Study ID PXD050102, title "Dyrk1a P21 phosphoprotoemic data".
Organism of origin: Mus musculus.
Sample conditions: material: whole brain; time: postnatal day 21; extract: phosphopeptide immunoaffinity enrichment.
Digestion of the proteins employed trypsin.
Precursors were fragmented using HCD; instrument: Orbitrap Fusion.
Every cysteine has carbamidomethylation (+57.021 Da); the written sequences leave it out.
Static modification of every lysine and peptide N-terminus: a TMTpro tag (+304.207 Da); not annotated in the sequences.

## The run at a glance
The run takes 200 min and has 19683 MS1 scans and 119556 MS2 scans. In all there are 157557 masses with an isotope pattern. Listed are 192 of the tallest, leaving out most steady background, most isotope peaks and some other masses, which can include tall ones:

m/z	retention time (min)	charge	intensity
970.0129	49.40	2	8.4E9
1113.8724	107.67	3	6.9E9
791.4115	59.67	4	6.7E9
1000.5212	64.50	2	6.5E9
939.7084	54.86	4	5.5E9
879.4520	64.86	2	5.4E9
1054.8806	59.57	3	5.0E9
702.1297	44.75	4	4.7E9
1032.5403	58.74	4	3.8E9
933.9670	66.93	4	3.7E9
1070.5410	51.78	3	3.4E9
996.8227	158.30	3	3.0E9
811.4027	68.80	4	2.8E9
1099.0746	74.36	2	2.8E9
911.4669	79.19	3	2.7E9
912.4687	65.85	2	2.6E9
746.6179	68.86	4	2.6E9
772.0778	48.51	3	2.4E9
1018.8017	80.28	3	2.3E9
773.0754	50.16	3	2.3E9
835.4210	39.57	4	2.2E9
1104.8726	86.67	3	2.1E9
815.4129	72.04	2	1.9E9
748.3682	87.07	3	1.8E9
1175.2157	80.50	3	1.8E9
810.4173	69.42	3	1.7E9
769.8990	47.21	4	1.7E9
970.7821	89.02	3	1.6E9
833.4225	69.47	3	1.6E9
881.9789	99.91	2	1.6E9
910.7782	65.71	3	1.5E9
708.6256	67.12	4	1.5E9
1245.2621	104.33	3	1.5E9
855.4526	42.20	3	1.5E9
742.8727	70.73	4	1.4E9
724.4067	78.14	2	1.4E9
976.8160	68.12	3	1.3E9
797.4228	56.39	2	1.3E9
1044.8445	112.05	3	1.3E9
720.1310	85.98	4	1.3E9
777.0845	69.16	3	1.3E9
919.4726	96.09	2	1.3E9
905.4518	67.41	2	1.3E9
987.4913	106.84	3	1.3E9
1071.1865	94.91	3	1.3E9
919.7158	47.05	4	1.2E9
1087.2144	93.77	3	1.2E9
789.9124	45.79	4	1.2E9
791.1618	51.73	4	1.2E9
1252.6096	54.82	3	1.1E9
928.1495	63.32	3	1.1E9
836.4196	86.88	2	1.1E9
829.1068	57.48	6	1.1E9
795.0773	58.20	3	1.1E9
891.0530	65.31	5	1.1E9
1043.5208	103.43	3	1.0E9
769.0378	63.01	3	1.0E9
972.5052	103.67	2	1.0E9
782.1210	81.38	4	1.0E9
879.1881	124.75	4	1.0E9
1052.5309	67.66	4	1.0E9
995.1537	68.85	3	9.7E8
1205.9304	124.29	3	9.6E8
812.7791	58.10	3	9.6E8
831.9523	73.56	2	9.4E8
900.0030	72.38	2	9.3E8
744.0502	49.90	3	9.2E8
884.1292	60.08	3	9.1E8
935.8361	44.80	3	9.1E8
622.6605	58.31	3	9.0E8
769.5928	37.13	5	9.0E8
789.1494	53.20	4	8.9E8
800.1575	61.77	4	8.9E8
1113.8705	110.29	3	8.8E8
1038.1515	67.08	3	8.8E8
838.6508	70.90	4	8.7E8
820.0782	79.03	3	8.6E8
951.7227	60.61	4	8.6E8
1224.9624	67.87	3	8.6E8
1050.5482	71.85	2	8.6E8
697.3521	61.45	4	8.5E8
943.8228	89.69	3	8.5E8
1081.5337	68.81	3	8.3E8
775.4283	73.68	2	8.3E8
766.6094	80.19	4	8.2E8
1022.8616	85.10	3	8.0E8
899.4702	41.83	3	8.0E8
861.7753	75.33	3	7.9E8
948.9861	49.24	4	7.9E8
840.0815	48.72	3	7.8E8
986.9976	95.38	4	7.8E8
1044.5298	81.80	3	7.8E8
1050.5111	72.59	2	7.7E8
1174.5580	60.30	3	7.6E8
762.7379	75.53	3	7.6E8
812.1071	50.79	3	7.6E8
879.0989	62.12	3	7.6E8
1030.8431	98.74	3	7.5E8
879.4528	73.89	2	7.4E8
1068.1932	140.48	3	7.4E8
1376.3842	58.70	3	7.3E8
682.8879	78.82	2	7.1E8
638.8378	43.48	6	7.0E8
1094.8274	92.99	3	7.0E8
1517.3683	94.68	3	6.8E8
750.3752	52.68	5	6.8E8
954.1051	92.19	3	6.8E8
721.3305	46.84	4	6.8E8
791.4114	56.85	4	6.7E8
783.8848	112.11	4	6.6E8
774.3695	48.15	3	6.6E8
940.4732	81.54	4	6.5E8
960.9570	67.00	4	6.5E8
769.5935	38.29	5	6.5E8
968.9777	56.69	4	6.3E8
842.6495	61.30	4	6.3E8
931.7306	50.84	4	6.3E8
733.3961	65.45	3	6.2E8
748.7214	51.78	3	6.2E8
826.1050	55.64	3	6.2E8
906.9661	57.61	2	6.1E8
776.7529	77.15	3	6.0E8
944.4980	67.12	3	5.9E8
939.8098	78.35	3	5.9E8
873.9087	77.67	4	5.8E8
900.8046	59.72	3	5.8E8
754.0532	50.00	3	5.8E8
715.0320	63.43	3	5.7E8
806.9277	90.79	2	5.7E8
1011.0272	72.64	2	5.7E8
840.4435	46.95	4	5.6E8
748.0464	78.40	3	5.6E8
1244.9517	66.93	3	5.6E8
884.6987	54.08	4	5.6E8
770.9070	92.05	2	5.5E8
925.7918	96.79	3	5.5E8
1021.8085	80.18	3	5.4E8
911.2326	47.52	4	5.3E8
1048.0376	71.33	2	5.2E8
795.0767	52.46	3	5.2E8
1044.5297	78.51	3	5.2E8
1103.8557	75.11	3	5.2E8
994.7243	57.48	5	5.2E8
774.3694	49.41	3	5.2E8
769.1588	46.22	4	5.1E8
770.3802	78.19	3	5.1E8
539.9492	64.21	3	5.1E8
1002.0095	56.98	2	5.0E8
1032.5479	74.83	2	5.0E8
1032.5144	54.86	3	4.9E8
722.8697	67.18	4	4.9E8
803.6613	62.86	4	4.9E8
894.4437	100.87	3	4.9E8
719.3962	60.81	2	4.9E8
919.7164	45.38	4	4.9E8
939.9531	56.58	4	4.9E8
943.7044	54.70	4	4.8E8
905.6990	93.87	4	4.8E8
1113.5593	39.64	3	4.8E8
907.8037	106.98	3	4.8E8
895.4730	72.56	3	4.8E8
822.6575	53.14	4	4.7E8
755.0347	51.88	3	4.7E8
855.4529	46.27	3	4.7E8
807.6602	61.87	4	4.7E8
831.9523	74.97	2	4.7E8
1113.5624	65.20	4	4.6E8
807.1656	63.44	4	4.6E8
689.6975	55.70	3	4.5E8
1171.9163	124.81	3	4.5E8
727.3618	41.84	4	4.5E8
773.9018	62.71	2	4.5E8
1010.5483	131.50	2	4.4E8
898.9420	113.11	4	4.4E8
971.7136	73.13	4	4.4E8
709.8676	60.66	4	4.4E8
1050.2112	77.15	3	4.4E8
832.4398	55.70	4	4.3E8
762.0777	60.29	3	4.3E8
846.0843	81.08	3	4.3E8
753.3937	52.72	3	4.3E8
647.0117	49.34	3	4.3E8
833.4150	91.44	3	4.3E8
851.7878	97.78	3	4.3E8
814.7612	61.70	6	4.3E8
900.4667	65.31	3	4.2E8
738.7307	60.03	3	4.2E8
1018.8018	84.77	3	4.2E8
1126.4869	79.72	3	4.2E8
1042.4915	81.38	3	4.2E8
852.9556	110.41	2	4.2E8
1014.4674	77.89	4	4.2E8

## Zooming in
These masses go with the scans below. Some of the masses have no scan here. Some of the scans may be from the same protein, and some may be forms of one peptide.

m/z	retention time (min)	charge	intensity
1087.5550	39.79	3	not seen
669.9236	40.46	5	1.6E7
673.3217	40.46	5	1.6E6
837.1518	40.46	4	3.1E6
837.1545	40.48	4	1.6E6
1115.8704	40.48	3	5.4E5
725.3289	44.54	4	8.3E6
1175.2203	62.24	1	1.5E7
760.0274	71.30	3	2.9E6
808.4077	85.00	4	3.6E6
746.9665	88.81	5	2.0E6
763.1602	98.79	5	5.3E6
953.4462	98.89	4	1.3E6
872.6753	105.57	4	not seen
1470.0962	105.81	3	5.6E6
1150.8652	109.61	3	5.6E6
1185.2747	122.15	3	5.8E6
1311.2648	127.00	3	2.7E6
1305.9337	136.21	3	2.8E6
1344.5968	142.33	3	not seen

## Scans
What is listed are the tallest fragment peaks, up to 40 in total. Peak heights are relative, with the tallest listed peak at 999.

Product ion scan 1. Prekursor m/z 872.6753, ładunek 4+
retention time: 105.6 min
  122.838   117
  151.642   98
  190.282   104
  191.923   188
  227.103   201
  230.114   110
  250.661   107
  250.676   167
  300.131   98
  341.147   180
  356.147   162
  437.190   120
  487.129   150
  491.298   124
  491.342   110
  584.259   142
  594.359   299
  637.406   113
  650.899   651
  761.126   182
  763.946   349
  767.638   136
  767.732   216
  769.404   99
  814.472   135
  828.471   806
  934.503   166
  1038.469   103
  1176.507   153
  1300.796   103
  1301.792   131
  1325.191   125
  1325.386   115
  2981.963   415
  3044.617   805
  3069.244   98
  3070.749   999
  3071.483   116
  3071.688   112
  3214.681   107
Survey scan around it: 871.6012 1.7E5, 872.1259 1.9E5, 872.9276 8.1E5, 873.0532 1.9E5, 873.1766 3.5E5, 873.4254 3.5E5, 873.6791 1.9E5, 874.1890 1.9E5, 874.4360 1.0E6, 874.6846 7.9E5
Marked peaks:
| m/z | ion |
|---|---|
| 300.131 | y3 |
| 437.190 | y4 |
| 584.259 | y5 |
| 1038.469 | y9 |
| 594.359 | b9^2 |
| 1300.796 | b10 |
| 650.899 | b10^2 |
| 763.946 | b12^2 |
| 828.471 | b13^2 |
| 934.503 | b15^2 |
| 341.147 | internal PDQ |
| 356.147 | internal PEE |
| 1301.792 | b10 iso1 |
Candidates, best first:
1) TRPTILGSGLPEEPDQSLSS(ph)PEEVFHSGH | 0.55
2) TRPTILGSGLPEEPDQS(ph)LSSPEEVFHSGH | 0.15
3) TRPTILGSGLPEEPDQSLS(ph)SPEEVFHSGH | 0.15

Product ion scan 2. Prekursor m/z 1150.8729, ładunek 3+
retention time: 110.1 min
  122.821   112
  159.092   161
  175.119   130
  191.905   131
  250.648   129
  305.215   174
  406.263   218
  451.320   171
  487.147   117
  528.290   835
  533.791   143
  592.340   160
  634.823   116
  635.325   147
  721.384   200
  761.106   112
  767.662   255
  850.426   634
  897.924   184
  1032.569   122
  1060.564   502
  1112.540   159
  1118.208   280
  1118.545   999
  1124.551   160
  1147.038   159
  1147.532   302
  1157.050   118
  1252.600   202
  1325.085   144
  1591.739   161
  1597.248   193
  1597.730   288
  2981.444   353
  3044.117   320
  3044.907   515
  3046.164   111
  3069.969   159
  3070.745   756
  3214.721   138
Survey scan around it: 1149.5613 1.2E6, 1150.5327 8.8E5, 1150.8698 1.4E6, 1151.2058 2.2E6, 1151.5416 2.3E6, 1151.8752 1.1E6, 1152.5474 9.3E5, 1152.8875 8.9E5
Marked peaks:
| m/z | ion |
|---|---|
| 175.119 | y1 |
| 528.290 | y5 |
| 406.263 | b1 |
| 592.340 | b2 |
| 721.384 | b3 |
| 850.426 | b4 |
| 1060.564 | b6 |
| 1147.532 | y10-NH3 |
| 533.791 | y10-H3PO4^2 |
| 634.823 | y12-H3PO4^2 |
| 897.924 | y17-H3PO4^2 |
| 1147.038 | y21-H3PO4^2 |
| 1032.569 | a6 |
| 1118.208 | precursor-H3PO4^3 |
| 159.092 | Imm-W |
| 305.215 | whole tag |
| 635.325 | y12-H3PO4^2 iso1 |
| 1118.545 | precursor-H3PO4^3 iso1 |
Candidates, best first:
1) TWEEPIPSWQPENADSDEARLS(ph)PQAGR | 0.90

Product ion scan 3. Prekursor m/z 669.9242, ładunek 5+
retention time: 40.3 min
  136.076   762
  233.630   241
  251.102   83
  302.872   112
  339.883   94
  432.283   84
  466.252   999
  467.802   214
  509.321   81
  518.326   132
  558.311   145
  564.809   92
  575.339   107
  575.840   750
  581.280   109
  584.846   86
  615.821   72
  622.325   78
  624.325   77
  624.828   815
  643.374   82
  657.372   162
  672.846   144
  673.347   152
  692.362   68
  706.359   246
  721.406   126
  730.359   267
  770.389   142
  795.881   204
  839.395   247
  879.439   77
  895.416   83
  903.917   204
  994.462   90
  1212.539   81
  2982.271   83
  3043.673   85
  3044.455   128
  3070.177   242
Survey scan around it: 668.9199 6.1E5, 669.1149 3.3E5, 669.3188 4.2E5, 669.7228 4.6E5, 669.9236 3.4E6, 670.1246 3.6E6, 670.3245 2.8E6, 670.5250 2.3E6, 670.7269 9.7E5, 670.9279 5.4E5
Marked peaks:
| m/z | ion |
|---|---|
| 466.252 | y4 |
| 233.630 | y4^2 |
| 581.280 | y5 |
| 564.809 | y7^2 |
| 622.325 | y8^2 |
| 672.846 | y9^2 |
| 730.359 | y10^2 |
| 795.881 | y11^2 |
| 839.395 | y12^2 |
| 903.917 | y13^2 |
| 624.828 | b6^2 |
| 706.359 | b7^2 |
| 770.389 | b8^2 |
| 432.283 | b3-H3PO4^2 |
| 467.802 | b4-H3PO4^2 |
| 518.326 | b5-H3PO4^2 |
| 558.311 | b5-H2O^2 |
| 575.840 | b6-H3PO4^2 |
| 615.821 | b6-H2O^2 |
| 657.372 | b7-H3PO4^2 |
| 721.406 | b8-H3PO4^2 |
| 136.076 | Imm-Y |
| 673.347 | y9^2 iso1 |
Candidates, best first:
1) KGS(ph)ATDYQESMDTDKDDPHGR | 0.98

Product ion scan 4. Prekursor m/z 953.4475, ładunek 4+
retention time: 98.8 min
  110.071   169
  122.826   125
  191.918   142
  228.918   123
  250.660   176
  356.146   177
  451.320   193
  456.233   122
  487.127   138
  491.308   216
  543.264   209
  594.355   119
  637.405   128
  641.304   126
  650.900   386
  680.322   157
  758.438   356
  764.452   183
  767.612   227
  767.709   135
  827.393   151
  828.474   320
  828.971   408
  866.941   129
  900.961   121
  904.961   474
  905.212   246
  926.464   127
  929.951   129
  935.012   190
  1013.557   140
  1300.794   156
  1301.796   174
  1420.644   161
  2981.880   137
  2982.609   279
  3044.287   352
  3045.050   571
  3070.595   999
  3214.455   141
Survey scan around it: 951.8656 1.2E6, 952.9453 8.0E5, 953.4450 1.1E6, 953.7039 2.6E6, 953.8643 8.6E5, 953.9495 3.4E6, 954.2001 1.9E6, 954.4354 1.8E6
Marked peaks:
| m/z | ion |
|---|---|
| 456.233 | y4 |
| 543.264 | y5 |
| 680.322 | y6 |
| 827.393 | y7 |
| 926.464 | y8 |
| 641.304 | y11^2 |
| 594.355 | b9^2 |
| 1300.794 | b10 |
| 650.900 | b10^2 |
| 828.474 | b13^2 |
| 1420.644 | y26-H3PO4^2 |
| 356.146 | internal PEE |
| 110.071 | Imm-H |
| 828.971 | b13^2 iso1 |
| 1301.796 | b10 iso1 |
Candidates, best first:
1) TRPTILGSGLPEEPDQS(ph)LSS(ph)PEEVFHSGHSR | 0.45
2) TRPTILGSGLPEEPDQSLS(ph)S(ph)PEEVFHSGHSR | 0.35
3) TRPTILGSGLPEEPDQS(ph)LS(ph)SPEEVFHSGHSR | 0.10

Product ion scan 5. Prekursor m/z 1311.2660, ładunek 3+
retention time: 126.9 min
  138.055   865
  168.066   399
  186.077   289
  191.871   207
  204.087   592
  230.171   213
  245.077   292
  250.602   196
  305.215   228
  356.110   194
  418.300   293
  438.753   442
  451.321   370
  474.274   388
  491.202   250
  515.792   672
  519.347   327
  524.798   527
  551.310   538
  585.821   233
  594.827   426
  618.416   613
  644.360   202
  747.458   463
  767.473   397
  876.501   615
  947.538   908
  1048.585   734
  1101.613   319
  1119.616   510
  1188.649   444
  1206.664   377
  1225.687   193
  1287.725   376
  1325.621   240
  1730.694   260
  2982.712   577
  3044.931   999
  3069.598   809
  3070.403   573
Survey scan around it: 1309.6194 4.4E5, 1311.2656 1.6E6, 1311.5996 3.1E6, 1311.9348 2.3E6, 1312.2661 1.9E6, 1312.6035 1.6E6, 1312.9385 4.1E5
Marked peaks:
| m/z | ion |
|---|---|
| 418.300 | b1 |
| 519.347 | b2 |
| 618.416 | b3 |
| 747.458 | b4 |
| 876.501 | b5 |
| 947.538 | b6 |
| 1048.585 | b7 |
| 1119.616 | b8 |
| 245.077 | y2-H2O |
| 1730.694 | y12-H2O |
| 1101.613 | b8-H2O |
| 1188.649 | b9-H3PO4 |
| 305.215 | whole tag |
Candidates, best first:
1) LTVEEATAS(ph)VSEGGGLQGISM(ox)KDSDEEDEED | 0.50
2) LTVEEATASVSEGGGLQGISM(ox)KDS(ph)DEEDEED | 0.20
3) LTVEEATASVSEGGGLQGIS(ph)M(ox)KDSDEEDEED | 0.15

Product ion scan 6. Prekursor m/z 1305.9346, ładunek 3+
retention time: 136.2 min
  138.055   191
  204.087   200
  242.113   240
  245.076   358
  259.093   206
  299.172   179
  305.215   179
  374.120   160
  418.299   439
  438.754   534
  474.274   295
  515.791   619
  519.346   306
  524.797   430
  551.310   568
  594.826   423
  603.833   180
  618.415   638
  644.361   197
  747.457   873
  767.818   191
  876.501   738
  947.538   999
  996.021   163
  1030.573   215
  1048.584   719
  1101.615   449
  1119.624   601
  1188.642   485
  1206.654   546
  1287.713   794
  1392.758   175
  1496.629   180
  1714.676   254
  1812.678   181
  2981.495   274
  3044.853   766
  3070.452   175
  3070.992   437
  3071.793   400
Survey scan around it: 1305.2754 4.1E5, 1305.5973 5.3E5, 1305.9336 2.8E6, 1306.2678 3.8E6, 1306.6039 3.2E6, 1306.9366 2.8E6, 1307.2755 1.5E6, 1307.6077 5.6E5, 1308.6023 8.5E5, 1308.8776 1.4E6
Marked peaks:
| m/z | ion |
|---|---|
| 1812.678 | y12 |
| 418.299 | b1 |
| 519.346 | b2 |
| 618.415 | b3 |
| 747.457 | b4 |
| 876.501 | b5 |
| 947.538 | b6 |
| 1048.584 | b7 |
| 1119.624 | b8 |
| 1206.654 | b9 |
| 1392.758 | b11 |
| 245.076 | y2-H2O |
| 374.120 | y3-H2O |
| 1496.629 | y10-H3PO4 |
| 1030.573 | b7-H2O |
| 1101.615 | b8-H2O |
| 1188.642 | b9-H2O |
| 1287.713 | b10-H2O |
| 259.093 | internal EE |
| 299.172 | internal GLQ |
| 305.215 | whole tag |
Candidates, best first:
1) LTVEEATASVSEGGGLQGISMKDS(ph)DEEDEED | 0.80
2) LTVEEATASVSEGGGLQGIS(ph)MKDSDEEDEED | 0.10

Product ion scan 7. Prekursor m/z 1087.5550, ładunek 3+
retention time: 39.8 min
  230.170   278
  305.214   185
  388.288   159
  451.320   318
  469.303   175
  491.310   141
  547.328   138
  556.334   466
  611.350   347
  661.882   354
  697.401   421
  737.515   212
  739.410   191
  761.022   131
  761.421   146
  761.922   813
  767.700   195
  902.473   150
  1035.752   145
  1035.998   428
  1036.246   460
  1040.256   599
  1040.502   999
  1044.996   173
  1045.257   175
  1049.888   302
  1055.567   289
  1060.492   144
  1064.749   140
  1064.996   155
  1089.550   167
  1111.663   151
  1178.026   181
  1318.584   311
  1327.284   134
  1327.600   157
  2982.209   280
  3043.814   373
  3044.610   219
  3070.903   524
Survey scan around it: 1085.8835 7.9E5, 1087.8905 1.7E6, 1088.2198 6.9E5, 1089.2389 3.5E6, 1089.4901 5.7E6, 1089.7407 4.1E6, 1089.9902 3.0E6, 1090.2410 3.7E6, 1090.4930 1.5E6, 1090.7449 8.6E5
Marked peaks: -
Candidates, best first: unknown

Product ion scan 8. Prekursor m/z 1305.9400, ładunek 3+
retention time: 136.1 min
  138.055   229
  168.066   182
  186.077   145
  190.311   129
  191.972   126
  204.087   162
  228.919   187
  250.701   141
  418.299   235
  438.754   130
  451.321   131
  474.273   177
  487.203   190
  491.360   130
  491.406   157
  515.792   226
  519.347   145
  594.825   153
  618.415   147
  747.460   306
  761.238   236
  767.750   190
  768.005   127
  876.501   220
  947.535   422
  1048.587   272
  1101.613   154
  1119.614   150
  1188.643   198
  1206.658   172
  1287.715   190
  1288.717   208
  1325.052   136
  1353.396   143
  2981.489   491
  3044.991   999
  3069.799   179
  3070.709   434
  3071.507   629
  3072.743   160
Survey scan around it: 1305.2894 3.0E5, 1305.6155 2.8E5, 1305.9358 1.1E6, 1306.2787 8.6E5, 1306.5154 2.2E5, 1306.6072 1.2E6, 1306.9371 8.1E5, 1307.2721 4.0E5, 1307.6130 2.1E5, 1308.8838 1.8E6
Marked peaks:
| m/z | ion |
|---|---|
| 418.299 | b1 |
| 519.347 | b2 |
| 618.415 | b3 |
| 747.460 | b4 |
| 876.501 | b5 |
| 947.535 | b6 |
| 1048.587 | b7 |
| 1119.614 | b8 |
| 1206.658 | b9 |
| 1101.613 | b8-H2O |
| 1188.643 | b9-H2O |
| 1287.715 | b10-H2O |
| 1288.717 | b10-H2O iso1 |
Candidates, best first:
1) LTVEEATASVSEGGGLQGIS(ph)MKDSDEEDEED | 0.30
2) LTVEEATASVSEGGGLQGISMKDS(ph)DEEDEED | 0.30
3) LTVEEATASVS(ph)EGGGLQGISMKDSDEEDEED | 0.15
4) LTVEEATAS(ph)VSEGGGLQGISMKDSDEEDEED | 0.10

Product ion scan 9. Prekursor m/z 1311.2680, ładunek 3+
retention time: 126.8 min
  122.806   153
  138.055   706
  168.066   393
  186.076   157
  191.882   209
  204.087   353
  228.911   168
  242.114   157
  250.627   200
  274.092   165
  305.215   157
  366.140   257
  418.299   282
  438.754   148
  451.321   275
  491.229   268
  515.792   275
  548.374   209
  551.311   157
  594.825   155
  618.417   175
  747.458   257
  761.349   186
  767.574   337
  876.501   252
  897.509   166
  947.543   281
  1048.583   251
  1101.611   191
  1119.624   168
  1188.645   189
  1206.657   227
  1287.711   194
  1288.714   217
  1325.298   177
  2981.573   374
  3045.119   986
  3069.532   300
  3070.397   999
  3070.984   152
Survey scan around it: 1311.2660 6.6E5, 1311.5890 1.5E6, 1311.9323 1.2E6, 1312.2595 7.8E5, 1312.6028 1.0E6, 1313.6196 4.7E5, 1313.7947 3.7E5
Marked peaks:
| m/z | ion |
|---|---|
| 418.299 | b1 |
| 618.417 | b3 |
| 747.458 | b4 |
| 876.501 | b5 |
| 947.543 | b6 |
| 1048.583 | b7 |
| 1119.624 | b8 |
| 1206.657 | b9 |
| 1101.611 | b8-H2O |
| 1188.645 | b9-H2O |
| 1287.711 | b10-H2O |
| 305.215 | whole tag |
| 1288.714 | b10-H2O iso1 |
Candidates, best first:
1) LTVEEATASVSEGGGLQGISM(ox)KDS(ph)DEEDEED | 0.30
2) LTVEEATASVSEGGGLQGIS(ph)M(ox)KDSDEEDEED | 0.30
3) LTVEEATASVS(ph)EGGGLQGISM(ox)KDSDEEDEED | 0.15
4) LTVEEATAS(ph)VSEGGGLQGISM(ox)KDSDEEDEED | 0.10

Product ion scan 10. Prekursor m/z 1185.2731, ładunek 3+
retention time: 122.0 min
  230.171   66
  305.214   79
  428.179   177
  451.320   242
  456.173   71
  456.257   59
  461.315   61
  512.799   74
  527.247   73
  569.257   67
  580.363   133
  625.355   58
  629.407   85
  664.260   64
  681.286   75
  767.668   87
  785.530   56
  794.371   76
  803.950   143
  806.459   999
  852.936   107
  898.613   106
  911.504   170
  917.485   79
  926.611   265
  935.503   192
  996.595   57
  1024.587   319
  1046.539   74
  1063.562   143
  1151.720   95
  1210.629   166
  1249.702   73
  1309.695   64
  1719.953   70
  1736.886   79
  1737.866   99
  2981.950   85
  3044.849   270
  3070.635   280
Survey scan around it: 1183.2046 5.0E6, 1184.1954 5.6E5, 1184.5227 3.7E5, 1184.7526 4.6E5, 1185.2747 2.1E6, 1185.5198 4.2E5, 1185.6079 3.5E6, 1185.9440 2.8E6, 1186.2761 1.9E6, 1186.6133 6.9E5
Marked peaks:
| m/z | ion |
|---|---|
| 451.320 | y1 |
| 580.363 | y2 |
| 806.459 | y4 |
| 935.503 | y5 |
| 1063.562 | y6 |
| 1210.629 | y7 |
| 1309.695 | y8 |
| 461.315 | b1 |
| 911.504 | b5 |
| 456.257 | b5^2 |
| 1024.587 | b6 |
| 512.799 | b6^2 |
| 1249.702 | b9 |
| 625.355 | b9^2 |
| 852.936 | b13^2 |
| 917.485 | y5-H2O |
| 1046.539 | y6-NH3 |
| 629.407 | b3-H3PO4 |
| 926.611 | b6-H3PO4 |
| 1151.720 | b9-H3PO4 |
| 803.950 | b13-H3PO4^2 |
| 996.595 | a6 |
| 428.179 | internal PSNE |
| 456.173 | internal PDNE |
| 527.247 | internal PSNEV |
| 569.257 | internal PDNEL |
| 305.214 | whole tag |
Candidates, best first:
1) RVS(ph)AILPGAPDNELPSNEVFQEPEEK | 0.99

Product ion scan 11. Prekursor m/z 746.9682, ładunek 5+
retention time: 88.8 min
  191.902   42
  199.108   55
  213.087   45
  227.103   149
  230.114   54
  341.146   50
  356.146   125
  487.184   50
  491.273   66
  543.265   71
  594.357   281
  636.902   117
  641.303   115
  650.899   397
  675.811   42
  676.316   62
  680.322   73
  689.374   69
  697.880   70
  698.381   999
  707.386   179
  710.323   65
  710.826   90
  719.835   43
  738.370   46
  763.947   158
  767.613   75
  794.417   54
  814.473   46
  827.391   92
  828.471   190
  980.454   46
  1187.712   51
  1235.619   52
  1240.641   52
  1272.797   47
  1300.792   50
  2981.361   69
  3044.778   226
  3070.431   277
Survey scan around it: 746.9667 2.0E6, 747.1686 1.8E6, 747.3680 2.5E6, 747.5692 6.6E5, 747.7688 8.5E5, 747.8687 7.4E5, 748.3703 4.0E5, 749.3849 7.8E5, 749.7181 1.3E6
Marked peaks:
| m/z | ion |
|---|---|
| 543.265 | y5 |
| 680.322 | y6 |
| 827.391 | y7 |
| 641.303 | y11^2 |
| 1187.712 | b9 |
| 594.357 | b9^2 |
| 1300.792 | b10 |
| 650.899 | b10^2 |
| 763.947 | b12^2 |
| 828.471 | b13^2 |
| 675.811 | y12-H3PO4^2 |
| 1272.797 | a10 |
| 341.146 | internal PDQ |
| 356.146 | internal PEE |
| 676.316 | y12-H3PO4^2 iso1 |
Candidates, best first:
1) TRPTILGSGLPEEPDQSLSS(ph)PEEVFHSGHSR | 0.85

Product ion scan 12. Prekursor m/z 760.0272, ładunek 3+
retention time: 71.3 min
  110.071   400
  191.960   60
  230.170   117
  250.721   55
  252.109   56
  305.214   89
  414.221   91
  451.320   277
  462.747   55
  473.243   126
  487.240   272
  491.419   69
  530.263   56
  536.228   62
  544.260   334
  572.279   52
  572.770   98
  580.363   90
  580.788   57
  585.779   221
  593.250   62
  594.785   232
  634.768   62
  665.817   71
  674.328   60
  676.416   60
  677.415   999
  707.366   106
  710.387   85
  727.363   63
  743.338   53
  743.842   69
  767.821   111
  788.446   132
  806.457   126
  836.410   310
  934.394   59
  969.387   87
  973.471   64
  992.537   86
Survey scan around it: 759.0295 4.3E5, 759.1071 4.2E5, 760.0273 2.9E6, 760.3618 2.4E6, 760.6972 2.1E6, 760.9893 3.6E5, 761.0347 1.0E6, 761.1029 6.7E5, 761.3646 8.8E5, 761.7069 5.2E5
Marked peaks:
| m/z | ion |
|---|---|
| 451.320 | y1 |
| 580.363 | y2 |
| 677.415 | y3 |
| 806.457 | y4 |
| 992.537 | y5 |
| 934.394 | b5 |
| 536.228 | b6^2 |
| 593.250 | b7^2 |
| 788.446 | y4-H2O |
| 707.366 | b4-H3PO4 |
| 836.410 | b5-H3PO4 |
| 973.471 | b6-H3PO4 |
| 487.240 | b6-H3PO4^2 |
| 544.260 | b7-H3PO4^2 |
| 594.785 | b8-H3PO4^2 |
| 634.768 | b8-H2O^2 |
| 727.363 | precursor-H3PO4^3 |
| 252.109 | internal HN |
| 110.071 | Imm-H |
| 305.214 | whole tag |
Candidates, best first:
1) GFS(ph)EEHNTWEPEK | 0.99

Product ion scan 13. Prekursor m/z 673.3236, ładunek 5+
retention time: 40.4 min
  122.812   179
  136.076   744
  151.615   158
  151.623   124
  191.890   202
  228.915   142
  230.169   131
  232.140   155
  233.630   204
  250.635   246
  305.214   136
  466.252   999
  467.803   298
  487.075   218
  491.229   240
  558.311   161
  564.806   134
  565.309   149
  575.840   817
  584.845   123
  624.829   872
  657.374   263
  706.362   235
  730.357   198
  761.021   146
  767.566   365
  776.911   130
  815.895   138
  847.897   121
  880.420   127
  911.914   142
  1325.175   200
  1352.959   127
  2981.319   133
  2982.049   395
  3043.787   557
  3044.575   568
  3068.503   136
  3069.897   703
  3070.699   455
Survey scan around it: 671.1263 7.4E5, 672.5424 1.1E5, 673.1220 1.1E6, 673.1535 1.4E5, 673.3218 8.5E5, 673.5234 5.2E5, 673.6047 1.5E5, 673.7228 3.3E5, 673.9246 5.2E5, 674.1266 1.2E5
Marked peaks:
| m/z | ion |
|---|---|
| 232.140 | y2 |
| 466.252 | y4 |
| 233.630 | y4^2 |
| 564.806 | y7^2 |
| 730.357 | y10^2 |
| 911.914 | y13^2 |
| 624.829 | b6^2 |
| 706.362 | b7^2 |
| 467.803 | b4-H3PO4^2 |
| 558.311 | b5-H2O^2 |
| 575.840 | b6-H3PO4^2 |
| 657.374 | b7-H3PO4^2 |
| 136.076 | Imm-Y |
| 305.214 | whole tag |
| 565.309 | y7^2 iso1 |
Candidates, best first:
1) KGS(ph)ATDYQESM(ox)DTDKDDPHGR picked at isotope +1 | 0.80

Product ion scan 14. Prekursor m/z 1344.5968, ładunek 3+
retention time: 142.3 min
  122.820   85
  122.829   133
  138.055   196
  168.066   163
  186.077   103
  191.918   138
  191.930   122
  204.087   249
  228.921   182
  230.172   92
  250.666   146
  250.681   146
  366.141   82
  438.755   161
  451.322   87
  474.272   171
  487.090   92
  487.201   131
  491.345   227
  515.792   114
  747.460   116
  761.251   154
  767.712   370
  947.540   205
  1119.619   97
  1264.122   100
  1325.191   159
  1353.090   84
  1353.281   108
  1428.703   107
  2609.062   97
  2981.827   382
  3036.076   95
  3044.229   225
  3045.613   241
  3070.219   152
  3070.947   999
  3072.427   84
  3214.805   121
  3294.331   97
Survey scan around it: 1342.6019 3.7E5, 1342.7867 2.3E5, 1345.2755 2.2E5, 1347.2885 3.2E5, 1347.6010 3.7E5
Marked peaks:
| m/z | ion |
|---|---|
| 747.460 | b4 |
| 947.540 | b6 |
| 1119.619 | b8 |
| 491.345 | a2 |
Candidates, best first:
1) LTVEEATASVSEGGGLQGISMKDS(ph)DEEDEEDD picked at isotope +1 | 0.15
2) LTVEEATASVSEGGGLQGIS(ph)MKDSDEEDEEDD picked at isotope +1 | 0.15
3) LTVEEATAS(ph)VSEGGGLQGISMKDSDEEDEEDD picked at isotope +1 | 0.10
4) LTVEEATASVS(ph)EGGGLQGISMKDSDEEDEEDD picked at isotope +1 | 0.10

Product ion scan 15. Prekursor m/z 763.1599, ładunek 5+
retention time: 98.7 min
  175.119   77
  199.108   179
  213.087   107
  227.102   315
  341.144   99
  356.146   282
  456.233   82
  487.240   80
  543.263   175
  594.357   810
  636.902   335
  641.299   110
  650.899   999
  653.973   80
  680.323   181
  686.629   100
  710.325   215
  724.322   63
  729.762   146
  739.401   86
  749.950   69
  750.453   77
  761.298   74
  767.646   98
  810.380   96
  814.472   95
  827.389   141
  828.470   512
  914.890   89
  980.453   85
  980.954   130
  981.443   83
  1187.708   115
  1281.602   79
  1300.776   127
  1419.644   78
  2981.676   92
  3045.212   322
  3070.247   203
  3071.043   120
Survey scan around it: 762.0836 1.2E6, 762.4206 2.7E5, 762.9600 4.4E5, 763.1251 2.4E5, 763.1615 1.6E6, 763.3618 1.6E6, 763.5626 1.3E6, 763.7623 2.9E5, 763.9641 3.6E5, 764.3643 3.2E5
Marked peaks:
| m/z | ion |
|---|---|
| 175.119 | y1 |
| 456.233 | y4 |
| 543.263 | y5 |
| 680.323 | y6 |
| 827.389 | y7 |
| 1281.602 | y11 |
| 641.299 | y11^2 |
| 1187.708 | b9 |
| 594.357 | b9^2 |
| 650.899 | b10^2 |
| 828.470 | b13^2 |
| 199.108 | internal PT |
| 213.087 | internal PD |
| 227.102 | internal PE |
| 341.144 | internal PDQ |
| 356.146 | internal PEE |
Candidates, best first:
1) TRPTILGSGLPEEPDQS(ph)LSS(ph)PEEVFHSGHSR picked at isotope +1 | 0.50
2) TRPTILGSGLPEEPDQSLS(ph)S(ph)PEEVFHSGHSR picked at isotope +1 | 0.30
3) TRPTILGSGLPEEPDQS(ph)LS(ph)SPEEVFHSGHSR picked at isotope +1 | 0.05

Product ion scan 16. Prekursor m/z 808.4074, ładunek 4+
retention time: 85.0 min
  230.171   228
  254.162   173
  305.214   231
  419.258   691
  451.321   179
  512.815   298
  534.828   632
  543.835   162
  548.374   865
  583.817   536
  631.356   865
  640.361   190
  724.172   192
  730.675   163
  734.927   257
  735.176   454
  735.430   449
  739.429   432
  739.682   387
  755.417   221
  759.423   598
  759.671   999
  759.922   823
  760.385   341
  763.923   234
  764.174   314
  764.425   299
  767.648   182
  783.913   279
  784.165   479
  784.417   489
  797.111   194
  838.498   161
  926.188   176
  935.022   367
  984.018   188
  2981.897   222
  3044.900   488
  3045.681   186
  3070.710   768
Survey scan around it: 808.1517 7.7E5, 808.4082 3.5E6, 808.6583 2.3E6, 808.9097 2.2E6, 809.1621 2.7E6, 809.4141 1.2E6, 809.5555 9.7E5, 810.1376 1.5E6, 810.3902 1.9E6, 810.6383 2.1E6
Marked peaks:
| m/z | ion |
|---|---|
| 451.321 | y1 |
| 548.374 | y2 |
| 583.817 | y7^2 |
| 419.258 | b1 |
| 760.385 | b4 |
| 534.828 | y7-H3PO4^2 |
| 631.356 | b6-H3PO4^2 |
| 984.018 | b12-H3PO4^2 |
| 783.913 | precursor-H3PO4^4 |
| 305.214 | whole tag |
| 784.165 | precursor-H3PO4^4 iso1 |
| 784.417 | precursor-H3PO4^4 iso2 |
Candidates, best first:
1) NPEDKS(ph)PQLSLS(ph)PRPTS(ph)PK | 0.65
2) NPEDKSPQLS(ph)LS(ph)PRPTS(ph)PK | 0.15

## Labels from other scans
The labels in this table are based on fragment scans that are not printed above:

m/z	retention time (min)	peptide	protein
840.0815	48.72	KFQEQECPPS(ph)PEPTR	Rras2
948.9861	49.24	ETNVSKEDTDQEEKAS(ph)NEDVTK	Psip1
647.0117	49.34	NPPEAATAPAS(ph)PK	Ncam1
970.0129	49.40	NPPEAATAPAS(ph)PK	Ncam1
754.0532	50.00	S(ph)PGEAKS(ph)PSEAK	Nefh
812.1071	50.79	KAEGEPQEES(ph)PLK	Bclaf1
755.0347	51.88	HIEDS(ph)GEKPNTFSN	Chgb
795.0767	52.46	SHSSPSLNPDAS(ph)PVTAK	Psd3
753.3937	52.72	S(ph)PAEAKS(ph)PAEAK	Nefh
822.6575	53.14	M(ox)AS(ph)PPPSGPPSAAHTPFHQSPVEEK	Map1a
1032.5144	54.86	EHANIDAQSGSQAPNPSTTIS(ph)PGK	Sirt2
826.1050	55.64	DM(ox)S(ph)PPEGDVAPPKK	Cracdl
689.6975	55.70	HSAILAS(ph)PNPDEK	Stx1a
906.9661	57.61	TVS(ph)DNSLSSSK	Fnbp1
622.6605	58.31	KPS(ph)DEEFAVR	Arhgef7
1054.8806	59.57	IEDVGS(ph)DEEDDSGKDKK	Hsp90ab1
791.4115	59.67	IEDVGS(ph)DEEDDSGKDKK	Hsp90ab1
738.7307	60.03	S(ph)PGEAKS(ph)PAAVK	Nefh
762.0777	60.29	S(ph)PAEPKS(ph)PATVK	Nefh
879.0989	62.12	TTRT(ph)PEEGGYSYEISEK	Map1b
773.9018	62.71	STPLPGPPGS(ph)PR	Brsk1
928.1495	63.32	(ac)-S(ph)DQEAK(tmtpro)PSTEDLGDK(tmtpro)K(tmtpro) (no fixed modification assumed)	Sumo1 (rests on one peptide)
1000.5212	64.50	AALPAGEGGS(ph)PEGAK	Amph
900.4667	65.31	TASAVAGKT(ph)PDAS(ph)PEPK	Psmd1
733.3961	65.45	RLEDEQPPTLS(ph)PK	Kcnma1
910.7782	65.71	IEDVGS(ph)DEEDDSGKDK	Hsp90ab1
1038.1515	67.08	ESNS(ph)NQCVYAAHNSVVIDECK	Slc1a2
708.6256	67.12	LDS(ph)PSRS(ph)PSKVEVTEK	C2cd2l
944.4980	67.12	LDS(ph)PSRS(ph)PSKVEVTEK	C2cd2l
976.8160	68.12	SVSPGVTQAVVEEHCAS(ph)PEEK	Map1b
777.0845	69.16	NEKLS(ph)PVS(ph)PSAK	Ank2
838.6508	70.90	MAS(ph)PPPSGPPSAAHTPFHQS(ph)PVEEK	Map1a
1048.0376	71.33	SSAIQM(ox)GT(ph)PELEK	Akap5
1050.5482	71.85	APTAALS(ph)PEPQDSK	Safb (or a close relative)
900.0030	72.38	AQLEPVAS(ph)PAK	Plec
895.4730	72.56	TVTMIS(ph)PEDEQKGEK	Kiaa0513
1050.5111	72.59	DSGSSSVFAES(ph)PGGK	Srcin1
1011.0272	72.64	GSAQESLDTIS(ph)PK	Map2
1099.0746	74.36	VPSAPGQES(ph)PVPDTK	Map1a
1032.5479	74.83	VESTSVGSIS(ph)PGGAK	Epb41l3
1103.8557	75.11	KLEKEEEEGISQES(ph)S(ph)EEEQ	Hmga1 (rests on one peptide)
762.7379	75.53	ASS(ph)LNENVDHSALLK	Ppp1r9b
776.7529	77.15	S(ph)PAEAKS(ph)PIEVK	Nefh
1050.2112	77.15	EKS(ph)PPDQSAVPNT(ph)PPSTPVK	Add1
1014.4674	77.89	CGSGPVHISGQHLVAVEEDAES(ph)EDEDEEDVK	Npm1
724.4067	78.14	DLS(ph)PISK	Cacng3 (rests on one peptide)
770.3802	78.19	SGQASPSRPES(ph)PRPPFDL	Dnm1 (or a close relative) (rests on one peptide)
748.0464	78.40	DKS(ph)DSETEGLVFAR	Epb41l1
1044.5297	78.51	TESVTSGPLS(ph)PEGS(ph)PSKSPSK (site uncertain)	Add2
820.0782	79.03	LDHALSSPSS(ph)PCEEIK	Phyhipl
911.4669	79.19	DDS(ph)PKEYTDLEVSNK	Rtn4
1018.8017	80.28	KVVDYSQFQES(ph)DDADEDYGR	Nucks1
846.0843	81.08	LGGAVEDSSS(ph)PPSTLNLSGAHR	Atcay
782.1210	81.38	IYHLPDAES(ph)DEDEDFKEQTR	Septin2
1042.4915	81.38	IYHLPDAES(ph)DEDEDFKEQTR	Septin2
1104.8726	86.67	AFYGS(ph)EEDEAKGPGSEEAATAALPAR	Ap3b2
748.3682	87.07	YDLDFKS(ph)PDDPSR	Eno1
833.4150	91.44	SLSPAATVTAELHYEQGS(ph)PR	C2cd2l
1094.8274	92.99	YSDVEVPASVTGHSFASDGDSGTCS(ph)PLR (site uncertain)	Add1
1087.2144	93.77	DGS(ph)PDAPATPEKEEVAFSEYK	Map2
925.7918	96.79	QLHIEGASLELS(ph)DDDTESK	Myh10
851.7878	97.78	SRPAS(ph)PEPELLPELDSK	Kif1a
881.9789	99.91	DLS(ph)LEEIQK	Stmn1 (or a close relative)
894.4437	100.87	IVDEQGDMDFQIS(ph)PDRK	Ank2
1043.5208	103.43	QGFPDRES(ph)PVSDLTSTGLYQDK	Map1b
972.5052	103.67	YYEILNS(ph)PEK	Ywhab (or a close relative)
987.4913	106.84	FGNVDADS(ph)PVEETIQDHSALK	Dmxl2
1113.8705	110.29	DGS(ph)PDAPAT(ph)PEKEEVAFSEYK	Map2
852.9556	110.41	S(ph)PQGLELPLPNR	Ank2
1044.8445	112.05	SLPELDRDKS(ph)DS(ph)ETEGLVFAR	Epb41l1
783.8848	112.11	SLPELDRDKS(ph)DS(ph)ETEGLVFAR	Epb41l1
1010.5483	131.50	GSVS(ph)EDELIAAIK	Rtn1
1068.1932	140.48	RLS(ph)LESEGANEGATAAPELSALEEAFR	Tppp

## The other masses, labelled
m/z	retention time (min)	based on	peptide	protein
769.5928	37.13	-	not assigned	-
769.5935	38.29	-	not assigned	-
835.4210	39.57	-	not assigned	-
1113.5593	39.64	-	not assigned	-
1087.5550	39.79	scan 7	not assigned	-
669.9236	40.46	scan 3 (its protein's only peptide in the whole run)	KGS(ph)ATDYQESMDTDKDDPHGR	bmal1b (rests on one peptide)
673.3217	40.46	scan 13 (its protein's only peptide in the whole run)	KGS(ph)ATDYQESM(ox)DTDKDDPHGR picked at isotope +1 (uncertain)	bmal1b, if the peptide is right (rests on one peptide)
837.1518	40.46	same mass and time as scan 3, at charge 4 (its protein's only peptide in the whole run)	KGS(ph)ATDYQESMDTDKDDPHGR	bmal1b (rests on one peptide)
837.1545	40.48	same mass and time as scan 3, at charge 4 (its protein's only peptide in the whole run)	KGS(ph)ATDYQESMDTDKDDPHGR	bmal1b (rests on one peptide)
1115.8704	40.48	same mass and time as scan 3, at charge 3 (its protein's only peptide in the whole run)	KGS(ph)ATDYQESMDTDKDDPHGR	bmal1b (rests on one peptide)
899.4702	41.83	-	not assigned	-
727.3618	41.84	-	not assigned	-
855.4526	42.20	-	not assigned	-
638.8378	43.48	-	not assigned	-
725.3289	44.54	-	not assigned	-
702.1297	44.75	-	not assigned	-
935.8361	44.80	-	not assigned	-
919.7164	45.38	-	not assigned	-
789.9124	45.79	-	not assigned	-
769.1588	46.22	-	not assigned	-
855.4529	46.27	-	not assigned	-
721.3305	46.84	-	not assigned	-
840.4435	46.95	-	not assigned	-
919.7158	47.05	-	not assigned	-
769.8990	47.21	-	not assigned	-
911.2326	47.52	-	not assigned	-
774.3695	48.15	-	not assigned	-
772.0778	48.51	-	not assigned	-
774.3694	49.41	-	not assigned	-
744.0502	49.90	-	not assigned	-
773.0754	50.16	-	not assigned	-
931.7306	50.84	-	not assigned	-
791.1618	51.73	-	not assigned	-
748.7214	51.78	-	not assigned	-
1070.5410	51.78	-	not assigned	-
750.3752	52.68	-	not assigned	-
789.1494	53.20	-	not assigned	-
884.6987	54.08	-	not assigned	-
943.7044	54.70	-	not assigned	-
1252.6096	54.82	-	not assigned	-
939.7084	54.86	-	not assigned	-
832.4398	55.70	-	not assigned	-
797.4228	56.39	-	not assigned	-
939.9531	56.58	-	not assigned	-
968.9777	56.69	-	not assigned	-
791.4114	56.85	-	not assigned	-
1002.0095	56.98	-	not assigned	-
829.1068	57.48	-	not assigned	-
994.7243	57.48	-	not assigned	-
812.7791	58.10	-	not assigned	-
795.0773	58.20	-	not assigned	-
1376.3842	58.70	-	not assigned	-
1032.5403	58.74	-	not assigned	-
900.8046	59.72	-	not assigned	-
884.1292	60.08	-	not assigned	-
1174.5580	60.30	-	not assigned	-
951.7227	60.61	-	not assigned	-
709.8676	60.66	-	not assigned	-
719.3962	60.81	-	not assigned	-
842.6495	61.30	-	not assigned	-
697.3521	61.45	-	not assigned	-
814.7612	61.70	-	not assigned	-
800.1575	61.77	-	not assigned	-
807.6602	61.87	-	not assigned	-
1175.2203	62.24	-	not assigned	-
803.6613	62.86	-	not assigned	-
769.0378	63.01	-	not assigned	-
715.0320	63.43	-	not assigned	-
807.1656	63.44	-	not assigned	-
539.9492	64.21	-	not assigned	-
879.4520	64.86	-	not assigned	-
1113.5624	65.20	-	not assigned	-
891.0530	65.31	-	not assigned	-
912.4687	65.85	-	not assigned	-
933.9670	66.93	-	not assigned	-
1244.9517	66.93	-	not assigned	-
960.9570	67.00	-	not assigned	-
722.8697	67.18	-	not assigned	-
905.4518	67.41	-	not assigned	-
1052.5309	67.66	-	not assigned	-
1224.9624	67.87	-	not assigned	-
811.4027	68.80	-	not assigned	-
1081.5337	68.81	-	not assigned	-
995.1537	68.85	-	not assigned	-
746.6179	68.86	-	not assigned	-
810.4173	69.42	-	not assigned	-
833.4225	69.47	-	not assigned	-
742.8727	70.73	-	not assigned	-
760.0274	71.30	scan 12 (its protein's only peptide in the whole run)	GFS(ph)EEHNTWEPEK	Cbx5 (rests on one peptide)
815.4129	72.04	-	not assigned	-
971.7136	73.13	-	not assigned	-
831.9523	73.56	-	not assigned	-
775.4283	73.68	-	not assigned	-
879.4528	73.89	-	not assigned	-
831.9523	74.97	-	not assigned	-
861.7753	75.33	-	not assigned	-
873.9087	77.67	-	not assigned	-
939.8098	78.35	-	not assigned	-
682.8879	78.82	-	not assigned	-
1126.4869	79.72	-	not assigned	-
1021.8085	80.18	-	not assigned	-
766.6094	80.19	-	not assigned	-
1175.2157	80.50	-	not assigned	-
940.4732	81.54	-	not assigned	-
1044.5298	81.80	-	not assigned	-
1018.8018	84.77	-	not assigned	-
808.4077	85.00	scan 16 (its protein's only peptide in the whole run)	NPEDKS(ph)PQLSLS(ph)PRPTS(ph)PK (uncertain)	Wiz, if the peptide is right (rests on one peptide)
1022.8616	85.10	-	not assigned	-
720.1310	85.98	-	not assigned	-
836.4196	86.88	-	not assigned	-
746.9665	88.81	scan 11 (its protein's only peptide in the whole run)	TRPTILGSGLPEEPDQSLSS(ph)PEEVFHSGHSR	Eeig1 (rests on one peptide)
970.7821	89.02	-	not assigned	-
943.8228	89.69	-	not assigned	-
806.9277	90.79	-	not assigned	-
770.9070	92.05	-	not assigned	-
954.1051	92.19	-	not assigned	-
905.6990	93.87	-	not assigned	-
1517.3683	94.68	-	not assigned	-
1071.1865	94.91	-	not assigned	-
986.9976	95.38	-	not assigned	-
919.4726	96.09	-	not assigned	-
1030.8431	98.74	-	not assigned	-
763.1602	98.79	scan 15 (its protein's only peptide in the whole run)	TRPTILGSGLPEEPDQS(ph)LSS(ph)PEEVFHSGHSR picked at isotope +1 (site uncertain)	Eeig1 (rests on one peptide)
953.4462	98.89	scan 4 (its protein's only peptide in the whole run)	TRPTILGSGLPEEPDQS(ph)LSS(ph)PEEVFHSGHSR (site uncertain)	Eeig1 (rests on one peptide)
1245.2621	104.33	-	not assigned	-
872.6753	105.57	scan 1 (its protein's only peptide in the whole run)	TRPTILGSGLPEEPDQSLSS(ph)PEEVFHSGH (site uncertain)	Eeig1 (rests on one peptide)
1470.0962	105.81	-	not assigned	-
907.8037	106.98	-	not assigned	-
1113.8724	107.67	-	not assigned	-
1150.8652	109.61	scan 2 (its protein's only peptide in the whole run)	TWEEPIPSWQPENADSDEARLS(ph)PQAGR	Fam13a (rests on one peptide)
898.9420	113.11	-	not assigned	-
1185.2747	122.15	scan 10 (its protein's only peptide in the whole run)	RVS(ph)AILPGAPDNELPSNEVFQEPEEK	Niban1 (rests on one peptide)
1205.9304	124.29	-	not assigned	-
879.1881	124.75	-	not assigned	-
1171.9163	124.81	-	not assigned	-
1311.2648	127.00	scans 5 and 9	LTVEEATAS(ph)VSEGGGLQGISM(ox)KDSDEEDEED (site uncertain)	Cadps
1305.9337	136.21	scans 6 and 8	LTVEEATASVSEGGGLQGISMKDS(ph)DEEDEED (site uncertain)	Cadps
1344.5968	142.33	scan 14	LTVEEATASVSEGGGLQGISMKDS(ph)DEEDEEDD picked at isotope +1 (only a guess)	Cadps, if the peptide is right
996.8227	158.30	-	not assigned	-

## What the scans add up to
- Scans 1, 4, 11 and 15: 2 peptides of Early estrogen-induced gene 1 protein (Eeig1, Q78T81). These scans cover residues 199-229 of its 392 residues.